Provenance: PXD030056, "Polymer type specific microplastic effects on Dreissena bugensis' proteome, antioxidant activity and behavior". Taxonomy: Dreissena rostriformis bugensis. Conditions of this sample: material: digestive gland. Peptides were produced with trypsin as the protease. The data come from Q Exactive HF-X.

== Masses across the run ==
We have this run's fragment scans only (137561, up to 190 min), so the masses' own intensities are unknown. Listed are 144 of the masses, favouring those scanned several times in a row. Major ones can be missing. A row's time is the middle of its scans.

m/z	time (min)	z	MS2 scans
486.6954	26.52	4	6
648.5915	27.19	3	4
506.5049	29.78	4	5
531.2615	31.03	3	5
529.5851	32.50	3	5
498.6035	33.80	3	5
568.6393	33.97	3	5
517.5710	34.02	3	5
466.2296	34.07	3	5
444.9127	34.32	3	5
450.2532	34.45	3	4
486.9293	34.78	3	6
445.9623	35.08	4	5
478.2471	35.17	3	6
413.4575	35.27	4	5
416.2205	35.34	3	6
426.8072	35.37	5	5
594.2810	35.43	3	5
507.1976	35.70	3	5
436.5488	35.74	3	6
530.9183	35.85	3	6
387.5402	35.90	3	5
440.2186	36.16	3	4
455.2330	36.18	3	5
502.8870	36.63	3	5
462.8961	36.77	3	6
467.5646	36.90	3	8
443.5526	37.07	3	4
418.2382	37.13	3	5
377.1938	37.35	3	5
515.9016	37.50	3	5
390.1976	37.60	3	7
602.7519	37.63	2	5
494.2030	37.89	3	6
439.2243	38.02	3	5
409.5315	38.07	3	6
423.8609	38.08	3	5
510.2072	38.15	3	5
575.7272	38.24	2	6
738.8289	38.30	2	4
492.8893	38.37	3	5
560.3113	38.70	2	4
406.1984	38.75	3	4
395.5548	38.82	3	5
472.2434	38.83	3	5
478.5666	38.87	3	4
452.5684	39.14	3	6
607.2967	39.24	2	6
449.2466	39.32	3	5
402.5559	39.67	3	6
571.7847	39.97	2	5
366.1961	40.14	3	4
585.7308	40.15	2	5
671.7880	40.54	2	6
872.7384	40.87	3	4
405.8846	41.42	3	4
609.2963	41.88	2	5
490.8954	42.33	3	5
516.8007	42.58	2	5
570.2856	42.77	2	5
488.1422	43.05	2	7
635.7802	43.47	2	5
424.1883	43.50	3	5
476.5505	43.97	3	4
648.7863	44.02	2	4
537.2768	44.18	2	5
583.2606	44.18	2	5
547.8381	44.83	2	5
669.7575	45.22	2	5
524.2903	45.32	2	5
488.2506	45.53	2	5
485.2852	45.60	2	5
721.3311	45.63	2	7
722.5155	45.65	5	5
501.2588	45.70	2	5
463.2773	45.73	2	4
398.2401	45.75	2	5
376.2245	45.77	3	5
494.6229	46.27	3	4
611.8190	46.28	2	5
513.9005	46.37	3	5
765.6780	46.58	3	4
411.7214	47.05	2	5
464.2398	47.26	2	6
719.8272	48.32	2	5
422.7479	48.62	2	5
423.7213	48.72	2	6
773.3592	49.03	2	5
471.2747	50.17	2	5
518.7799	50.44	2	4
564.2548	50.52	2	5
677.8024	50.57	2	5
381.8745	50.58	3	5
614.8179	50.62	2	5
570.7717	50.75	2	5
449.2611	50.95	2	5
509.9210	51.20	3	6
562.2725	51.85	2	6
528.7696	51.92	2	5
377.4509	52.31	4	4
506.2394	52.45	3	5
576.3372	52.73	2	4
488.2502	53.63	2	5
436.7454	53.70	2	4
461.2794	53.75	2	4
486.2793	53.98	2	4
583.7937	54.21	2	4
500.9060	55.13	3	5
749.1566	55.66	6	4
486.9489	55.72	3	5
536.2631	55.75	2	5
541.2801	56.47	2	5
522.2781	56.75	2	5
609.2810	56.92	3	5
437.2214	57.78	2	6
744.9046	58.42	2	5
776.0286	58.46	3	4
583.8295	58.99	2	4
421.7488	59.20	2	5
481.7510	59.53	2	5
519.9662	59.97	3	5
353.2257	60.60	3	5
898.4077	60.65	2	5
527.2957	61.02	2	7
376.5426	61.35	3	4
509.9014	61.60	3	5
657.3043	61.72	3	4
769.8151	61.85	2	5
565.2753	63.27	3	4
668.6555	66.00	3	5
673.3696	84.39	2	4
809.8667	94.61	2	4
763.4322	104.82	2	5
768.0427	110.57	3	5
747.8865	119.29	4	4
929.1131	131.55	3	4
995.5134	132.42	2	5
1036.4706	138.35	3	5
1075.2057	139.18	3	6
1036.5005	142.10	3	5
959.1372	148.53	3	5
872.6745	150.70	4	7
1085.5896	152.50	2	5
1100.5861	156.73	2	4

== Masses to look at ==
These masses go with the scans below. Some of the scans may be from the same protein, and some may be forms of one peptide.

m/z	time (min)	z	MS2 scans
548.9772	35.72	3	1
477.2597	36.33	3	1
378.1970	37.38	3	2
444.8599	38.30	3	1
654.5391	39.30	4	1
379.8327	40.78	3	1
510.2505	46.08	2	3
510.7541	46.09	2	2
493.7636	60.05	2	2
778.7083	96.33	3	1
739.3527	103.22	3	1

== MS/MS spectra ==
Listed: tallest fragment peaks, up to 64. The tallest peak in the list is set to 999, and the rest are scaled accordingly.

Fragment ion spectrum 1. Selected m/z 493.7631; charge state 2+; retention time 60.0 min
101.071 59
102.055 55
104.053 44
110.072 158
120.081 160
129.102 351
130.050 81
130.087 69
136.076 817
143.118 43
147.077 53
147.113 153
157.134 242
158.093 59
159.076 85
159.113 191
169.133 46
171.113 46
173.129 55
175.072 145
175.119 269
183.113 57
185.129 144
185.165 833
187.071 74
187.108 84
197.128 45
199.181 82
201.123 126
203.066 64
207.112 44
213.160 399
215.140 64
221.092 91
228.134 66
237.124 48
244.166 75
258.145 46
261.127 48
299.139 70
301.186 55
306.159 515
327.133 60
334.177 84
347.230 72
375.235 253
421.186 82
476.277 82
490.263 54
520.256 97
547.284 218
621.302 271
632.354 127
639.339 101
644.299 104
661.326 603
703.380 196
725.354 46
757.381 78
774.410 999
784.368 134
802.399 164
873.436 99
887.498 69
Identified fragments:
136.076	imm Y
129.102	y_1-H2O
157.134	a_2
802.399	y_6
147.113	y_1
185.129	b_2
639.339	y_5
873.436	y_7
476.277	y_4
347.230	y_3
130.087	y_1-NH3
102.055	imm E
Best candidate: LAYYETVK (confident, 99%)
Source protein: SAM-dependent MTase RsmB/NOP-type domain-containing protein (DPMN_162895, A0A9D4EQ76, Dreissena polymorpha)

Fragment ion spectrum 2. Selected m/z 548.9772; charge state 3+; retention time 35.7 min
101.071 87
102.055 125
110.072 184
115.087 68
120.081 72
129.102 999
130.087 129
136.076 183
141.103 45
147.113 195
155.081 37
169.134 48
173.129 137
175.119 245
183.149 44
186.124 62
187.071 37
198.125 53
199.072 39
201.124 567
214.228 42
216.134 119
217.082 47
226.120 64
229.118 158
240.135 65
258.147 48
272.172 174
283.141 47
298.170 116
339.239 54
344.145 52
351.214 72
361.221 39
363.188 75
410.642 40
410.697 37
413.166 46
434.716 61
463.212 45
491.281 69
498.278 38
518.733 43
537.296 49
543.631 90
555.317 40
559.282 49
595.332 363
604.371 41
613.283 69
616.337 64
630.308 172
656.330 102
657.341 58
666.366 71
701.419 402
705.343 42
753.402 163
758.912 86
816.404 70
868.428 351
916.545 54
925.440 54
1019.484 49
Identified fragments:
129.102	y_1-H2O
701.419	y_6
147.113	y_1
630.308	b_6
130.087	y_1-NH3
102.055	imm E
758.912	y_14(2+)
363.188	y_3
351.214	y_6(2+)
816.404	b_8
491.281	y_4
613.283	b_6-NH3
186.124	b_2
916.545	y_8
339.239	int. KPL
258.147	b_5(2+)
283.141	b_3-H2O
604.371	y_5
555.317	int. PLKSE
Best candidate: KGDLTDVSKPLKSEK (confident, 99%)
Source protein: BAT2 N-terminal domain-containing protein (DPMN_144952, A0A9D4IX15, Dreissena polymorpha)

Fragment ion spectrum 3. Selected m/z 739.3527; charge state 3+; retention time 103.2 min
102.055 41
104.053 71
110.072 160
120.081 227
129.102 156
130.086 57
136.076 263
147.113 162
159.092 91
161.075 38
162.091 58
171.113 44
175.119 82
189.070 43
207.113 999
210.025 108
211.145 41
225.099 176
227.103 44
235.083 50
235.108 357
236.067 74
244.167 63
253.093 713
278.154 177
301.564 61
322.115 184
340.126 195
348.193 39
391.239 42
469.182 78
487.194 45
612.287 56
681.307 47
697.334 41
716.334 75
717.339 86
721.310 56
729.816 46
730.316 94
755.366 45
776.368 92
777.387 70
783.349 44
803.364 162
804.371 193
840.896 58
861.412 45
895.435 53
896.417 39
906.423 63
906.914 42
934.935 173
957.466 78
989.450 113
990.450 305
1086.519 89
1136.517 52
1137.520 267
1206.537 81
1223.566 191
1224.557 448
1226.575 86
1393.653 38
Identified fragments:
207.113	a_2
235.108	b_2
136.076	imm Y
120.081	imm F
934.935	y_15(2+)
147.113	y_1
110.072	imm H
129.102	y_1-H2O
906.423	y_14(2+)
130.086	y_1-NH3
681.307	b_11(2+)
697.334	y_11(2+)
348.193	b_3
1393.653	y_11
Best candidate: AYLGDFRNYTC[Carbamidomethyl]VPFHDLK (possible, 45%); alternatively other (possible, 55%)
Source protein: Uncharacterized protein (DPMN_054993, A0A9D4CP52, Dreissena polymorpha), if the peptide is right

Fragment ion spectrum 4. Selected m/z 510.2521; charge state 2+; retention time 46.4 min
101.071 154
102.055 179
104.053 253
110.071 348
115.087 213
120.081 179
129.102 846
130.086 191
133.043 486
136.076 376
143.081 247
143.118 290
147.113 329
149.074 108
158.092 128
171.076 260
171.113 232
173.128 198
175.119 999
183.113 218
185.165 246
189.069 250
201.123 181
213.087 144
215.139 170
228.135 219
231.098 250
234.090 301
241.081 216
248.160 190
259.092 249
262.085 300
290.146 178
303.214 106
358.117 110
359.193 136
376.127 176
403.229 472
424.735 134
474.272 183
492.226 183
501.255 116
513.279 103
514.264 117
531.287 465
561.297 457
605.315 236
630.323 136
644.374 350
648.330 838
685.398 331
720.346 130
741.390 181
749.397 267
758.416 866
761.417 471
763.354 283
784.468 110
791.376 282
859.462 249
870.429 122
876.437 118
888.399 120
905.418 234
Identified fragments:
175.119	y_1
648.330	y_6
403.229	y_3
761.417	y_7
561.297	y_5
231.098	a_2
259.092	b_2
241.081	b_2-H2O
102.055	a_1
630.323	y_6-H2O
359.193	int. LSSA
158.092	y_1-NH3
Best candidate: EELSSAVER (probable, 95%)
Source protein: BAT2 N-terminal domain-containing protein (DPMN_144952, A0A9D4IX15, Dreissena polymorpha)

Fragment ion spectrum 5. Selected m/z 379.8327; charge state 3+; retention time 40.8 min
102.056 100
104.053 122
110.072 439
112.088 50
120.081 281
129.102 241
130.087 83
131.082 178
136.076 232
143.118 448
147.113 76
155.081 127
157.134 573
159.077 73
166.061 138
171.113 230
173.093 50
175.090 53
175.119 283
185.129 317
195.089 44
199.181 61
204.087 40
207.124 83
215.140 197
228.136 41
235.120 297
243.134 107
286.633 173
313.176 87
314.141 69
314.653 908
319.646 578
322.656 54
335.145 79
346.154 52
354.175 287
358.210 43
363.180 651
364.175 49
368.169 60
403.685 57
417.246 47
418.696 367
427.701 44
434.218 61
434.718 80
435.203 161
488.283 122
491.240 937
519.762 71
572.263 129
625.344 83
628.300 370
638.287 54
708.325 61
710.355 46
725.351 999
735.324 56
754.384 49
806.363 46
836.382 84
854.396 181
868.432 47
Identified fragments:
110.072	imm H
175.119	y_1
136.076	imm Y
286.633	y_4(2+)
435.203	y_3
572.263	y_4
104.053	imm M
102.056	a_1
368.169	y_5(2+)
403.685	y_6(2+)
735.324	y_5
173.093	a_2
112.088	imm R-NH3
806.363	y_6
Best candidate: EAMAYHMER (confident, 99%)
Source protein: SAM-dependent MTase RsmB/NOP-type domain-containing protein (DPMN_162895, A0A9D4EQ76, Dreissena polymorpha)
Likely co-fragmented peptide: VAIEPHGVC[Carbamidomethyl]R (3+), giving b_2 171.113, y_3 434.218, y_4 491.240, y_5 628.300, y_6 725.351, y_7 854.396

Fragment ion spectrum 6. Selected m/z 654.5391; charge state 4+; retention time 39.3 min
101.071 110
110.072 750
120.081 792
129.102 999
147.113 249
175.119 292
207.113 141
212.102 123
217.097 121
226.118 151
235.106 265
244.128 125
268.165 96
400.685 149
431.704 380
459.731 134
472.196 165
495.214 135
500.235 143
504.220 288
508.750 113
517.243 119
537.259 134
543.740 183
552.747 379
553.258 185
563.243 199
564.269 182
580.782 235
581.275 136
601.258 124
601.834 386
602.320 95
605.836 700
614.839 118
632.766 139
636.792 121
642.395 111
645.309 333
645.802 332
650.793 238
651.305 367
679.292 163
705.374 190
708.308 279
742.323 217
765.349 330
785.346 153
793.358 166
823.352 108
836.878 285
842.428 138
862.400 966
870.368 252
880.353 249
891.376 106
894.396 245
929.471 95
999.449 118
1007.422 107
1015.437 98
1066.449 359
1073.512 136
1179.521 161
Identified fragments:
862.400	y_9
120.081	imm F
110.072	imm H
431.704	y_9(2+)
651.305	y_7
765.349	y_8
175.119	y_1
836.878	y_17(2+)
708.308	y_14(2+)
235.106	a_2
894.396	y_18(2+)
650.793	y_13(2+)
742.323	y_22(3+)
563.243	b_5
564.269	y_6
793.358	y_16(2+)
472.196	b_8(2+)
500.235	y_10(2+)
244.128	int. DK
601.258	y_12(2+)
212.102	int. PN
999.449	y_10
101.071	imm Q
823.352	y_24(3+)
Best candidate: FDKGDQHDSGIDVSDHPNSGGSSTR (confident, 99%)
Source protein: BAT2 N-terminal domain-containing protein (DPMN_144952, A0A9D4IX15, Dreissena polymorpha)

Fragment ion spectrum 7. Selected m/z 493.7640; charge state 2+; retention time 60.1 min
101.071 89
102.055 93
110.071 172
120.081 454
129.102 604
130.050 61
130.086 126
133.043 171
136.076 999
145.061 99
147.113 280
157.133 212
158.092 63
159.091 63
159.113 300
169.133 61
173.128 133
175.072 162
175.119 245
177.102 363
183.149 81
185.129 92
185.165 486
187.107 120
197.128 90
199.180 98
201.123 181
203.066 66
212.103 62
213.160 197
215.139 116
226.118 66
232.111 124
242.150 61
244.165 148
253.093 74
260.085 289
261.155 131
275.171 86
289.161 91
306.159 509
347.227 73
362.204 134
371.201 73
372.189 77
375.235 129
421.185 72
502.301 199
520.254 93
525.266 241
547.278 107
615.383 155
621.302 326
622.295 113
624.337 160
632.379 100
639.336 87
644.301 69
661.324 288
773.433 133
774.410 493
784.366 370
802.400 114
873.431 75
The same precursor as scan 1 and at about the same time. Shared peaks include scan 1's b_2, y_1, y_3, y_5, y_6 and y_7.
Identified fragments:
136.076	imm Y
129.102	y_1-H2O
147.113	y_1
157.133	a_2
130.086	y_1-NH3
802.400	y_6
622.295	b_5-H2O
102.055	imm E
185.129	b_2
639.336	y_5
873.431	y_7
347.227	y_3
Best candidate: LAYYETVK (confident, 98%)
Source protein: SAM-dependent MTase RsmB/NOP-type domain-containing protein (DPMN_162895, A0A9D4EQ76, Dreissena polymorpha)

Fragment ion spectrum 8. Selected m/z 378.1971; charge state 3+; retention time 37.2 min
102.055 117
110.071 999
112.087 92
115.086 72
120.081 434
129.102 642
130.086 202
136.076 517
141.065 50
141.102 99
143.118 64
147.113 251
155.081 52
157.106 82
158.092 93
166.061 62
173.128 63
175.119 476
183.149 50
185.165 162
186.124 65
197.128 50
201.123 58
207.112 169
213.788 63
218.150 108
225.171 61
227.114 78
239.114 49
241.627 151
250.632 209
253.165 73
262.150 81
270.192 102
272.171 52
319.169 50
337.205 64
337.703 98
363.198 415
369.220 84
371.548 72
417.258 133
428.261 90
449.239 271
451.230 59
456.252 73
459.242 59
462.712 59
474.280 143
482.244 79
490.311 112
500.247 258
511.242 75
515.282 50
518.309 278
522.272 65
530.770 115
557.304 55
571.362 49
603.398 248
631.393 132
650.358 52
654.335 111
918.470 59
Identified fragments:
136.076	imm Y
175.119	y_1
449.239	y_8(2+)
250.632	y_4(2+)
207.112	a_2
530.770	y_9(2+)
654.335	y_6
158.092	y_1-NH3
112.087	imm R-NH3
369.220	y_3
272.171	y_2
Best candidate: AYSRPGMPPR picked at isotope +1 (confident, 99%)
Source protein: BAT2 N-terminal domain-containing protein (DPMN_144952, A0A9D4IX15, Dreissena polymorpha)

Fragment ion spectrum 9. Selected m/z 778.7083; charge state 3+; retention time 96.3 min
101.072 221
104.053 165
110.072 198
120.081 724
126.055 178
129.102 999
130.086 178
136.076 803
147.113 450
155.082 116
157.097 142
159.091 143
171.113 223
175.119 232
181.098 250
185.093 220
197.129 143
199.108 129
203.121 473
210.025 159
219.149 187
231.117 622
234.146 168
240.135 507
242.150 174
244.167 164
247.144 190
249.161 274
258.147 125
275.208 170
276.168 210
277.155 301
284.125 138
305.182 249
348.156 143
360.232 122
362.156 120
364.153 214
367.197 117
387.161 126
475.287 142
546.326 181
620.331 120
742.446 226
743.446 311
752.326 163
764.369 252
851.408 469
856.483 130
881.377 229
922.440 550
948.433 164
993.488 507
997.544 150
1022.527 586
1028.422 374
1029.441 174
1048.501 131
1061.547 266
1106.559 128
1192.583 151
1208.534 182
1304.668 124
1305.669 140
Identified fragments:
129.102	y_1-H2O
136.076	imm Y
120.081	imm F
922.440	y_9
993.488	y_10
851.408	y_8
147.113	y_1
1028.422	b_8
764.369	y_7
881.377	b_7
101.072	imm Q
185.093	b_2
1208.534	b_10-H2O
130.086	y_1-NH3
275.208	y_2
752.326	b_6
348.156	b_3
157.097	a_2
1305.669	y_13 13C
1106.559	y_11
1304.668	y_13
620.331	y_5
Best candidate: SPYFQEEFPTLAASGSDTEKK picked at isotope +2 (confident, 99%)
Source protein: BAT2 N-terminal domain-containing protein (DPMN_144952, A0A9D4IX15, Dreissena polymorpha)

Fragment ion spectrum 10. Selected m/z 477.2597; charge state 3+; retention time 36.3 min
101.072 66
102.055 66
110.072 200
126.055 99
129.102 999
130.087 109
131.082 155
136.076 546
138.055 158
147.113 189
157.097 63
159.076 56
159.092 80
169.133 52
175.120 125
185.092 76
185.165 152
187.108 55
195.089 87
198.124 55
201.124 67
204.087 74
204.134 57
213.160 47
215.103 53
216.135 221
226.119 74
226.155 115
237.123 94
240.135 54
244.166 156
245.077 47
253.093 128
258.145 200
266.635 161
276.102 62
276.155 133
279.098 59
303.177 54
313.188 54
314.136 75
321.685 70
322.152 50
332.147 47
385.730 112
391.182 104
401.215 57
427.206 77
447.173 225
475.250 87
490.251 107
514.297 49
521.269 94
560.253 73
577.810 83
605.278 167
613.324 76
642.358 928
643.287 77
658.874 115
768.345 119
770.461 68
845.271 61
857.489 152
Identified fragments:
129.102	y_1-H2O
642.358	b_6
147.113	y_1
244.166	y_2
226.155	y_2-H2O
130.087	y_1-NH3
159.092	imm W
226.119	b_2-NH3
321.685	b_6(2+)
101.072	imm Q
401.215	b_4
514.297	b_5
Best candidate: KNTGLQDNWKPK picked at isotope +1 (likely, 75%); alternatively other (unlikely, 25%)
Source protein: SAM-dependent MTase RsmB/NOP-type domain-containing protein (DPMN_162895, A0A9D4EQ76, Dreissena polymorpha), if the peptide is right

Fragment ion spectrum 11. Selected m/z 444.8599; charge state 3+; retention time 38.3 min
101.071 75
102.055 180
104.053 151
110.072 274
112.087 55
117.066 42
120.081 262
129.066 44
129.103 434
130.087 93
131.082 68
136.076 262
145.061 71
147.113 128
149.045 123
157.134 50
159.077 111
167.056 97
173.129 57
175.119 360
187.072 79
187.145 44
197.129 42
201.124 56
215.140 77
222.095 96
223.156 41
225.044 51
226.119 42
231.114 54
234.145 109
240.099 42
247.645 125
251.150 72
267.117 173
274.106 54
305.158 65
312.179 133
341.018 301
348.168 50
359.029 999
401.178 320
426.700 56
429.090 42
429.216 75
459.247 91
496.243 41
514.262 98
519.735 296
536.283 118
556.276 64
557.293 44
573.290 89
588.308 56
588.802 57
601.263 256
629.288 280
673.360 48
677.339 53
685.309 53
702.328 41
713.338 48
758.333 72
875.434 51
Identified fragments:
175.119	y_1
401.178	y_9(3+)
519.735	y_8(2+)
136.076	imm Y
601.263	y_9(2+)
102.055	imm E
267.117	a_2
104.053	imm M
247.645	y_3(2+)
101.071	imm Q
305.158	y_4(2+)
426.700	y_6(2+)
112.087	imm R-NH3
Best candidate: MYGEQDDYRR (confident, 99%)
Source protein: BAT2 N-terminal domain-containing protein (DPMN_144952, A0A9D4IX15, Dreissena polymorpha)

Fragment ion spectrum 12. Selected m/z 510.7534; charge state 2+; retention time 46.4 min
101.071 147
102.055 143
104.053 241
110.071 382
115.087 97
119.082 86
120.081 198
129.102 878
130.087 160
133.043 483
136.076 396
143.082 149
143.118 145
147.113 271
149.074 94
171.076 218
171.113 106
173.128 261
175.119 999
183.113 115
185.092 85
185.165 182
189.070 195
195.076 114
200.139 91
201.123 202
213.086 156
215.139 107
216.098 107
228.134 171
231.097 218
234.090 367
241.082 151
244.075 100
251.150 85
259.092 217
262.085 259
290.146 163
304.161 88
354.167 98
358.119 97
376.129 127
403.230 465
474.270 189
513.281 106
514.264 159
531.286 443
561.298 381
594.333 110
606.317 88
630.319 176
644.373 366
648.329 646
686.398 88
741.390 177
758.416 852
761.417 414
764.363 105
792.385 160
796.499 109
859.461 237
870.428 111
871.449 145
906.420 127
Identified fragments:
175.119	y_1
648.329	y_6
403.230	y_3
761.417	y_7
561.298	y_5
231.097	a_2
259.092	b_2
474.270	y_4
630.319	y_6-H2O
241.082	b_2-H2O
102.055	a_1
354.167	b_3-H2O
304.161	y_2
Best candidate: EELSSAVER picked at isotope +1 (confident, 99%)
Source protein: BAT2 N-terminal domain-containing protein (DPMN_144952, A0A9D4IX15, Dreissena polymorpha)

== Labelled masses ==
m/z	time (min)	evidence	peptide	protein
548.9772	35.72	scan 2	KGDLTDVSKPLKSEK	BAT2 N-terminal domain-containing protein (A0A9D4IX15)
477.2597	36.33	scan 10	KNTGLQDNWKPK picked at isotope +1 (uncertain)	SAM-dependent MTase RsmB/NOP-type domain-containing protein (A0A9D4EQ76), if the peptide is right
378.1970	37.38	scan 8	AYSRPGMPPR picked at isotope +1	BAT2 N-terminal domain-containing protein (A0A9D4IX15)
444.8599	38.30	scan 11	MYGEQDDYRR	BAT2 N-terminal domain-containing protein (A0A9D4IX15)
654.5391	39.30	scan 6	FDKGDQHDSGIDVSDHPNSGGSSTR	BAT2 N-terminal domain-containing protein (A0A9D4IX15)
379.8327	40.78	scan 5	EAMAYHMER	SAM-dependent MTase RsmB/NOP-type domain-containing protein (A0A9D4EQ76)
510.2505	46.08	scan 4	EELSSAVER	BAT2 N-terminal domain-containing protein (A0A9D4IX15)
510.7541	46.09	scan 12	EELSSAVER picked at isotope +1	BAT2 N-terminal domain-containing protein (A0A9D4IX15)
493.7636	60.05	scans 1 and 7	LAYYETVK	SAM-dependent MTase RsmB/NOP-type domain-containing protein (A0A9D4EQ76)
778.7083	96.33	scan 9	SPYFQEEFPTLAASGSDTEKK picked at isotope +2	BAT2 N-terminal domain-containing protein (A0A9D4IX15)
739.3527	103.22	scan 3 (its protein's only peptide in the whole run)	AYLGDFRNYTC[Carbamidomethyl]VPFHDLK (only a guess)	Uncharacterized protein (A0A9D4CP52), if the peptide is right (rests on one peptide)

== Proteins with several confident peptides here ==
- Scans 1, 5 and 7: 2 peptides of SAM-dependent MTase RsmB/NOP-type domain-containing protein (DPMN_162895, A0A9D4EQ76, Dreissena polymorpha). These scans cover residues 240-248 and 500-507 of its 600 residues. Scan 10 may belong here too.
- Scans 2, 4, 6, 8, 9, 11 and 12: 6 peptides of BAT2 N-terminal domain-containing protein (DPMN_144952, A0A9D4IX15, Dreissena polymorpha). These scans cover residues 189-209, 628-636, 725-734, 867-876, 1705-1719 and 1960-1984 of its 2448 residues.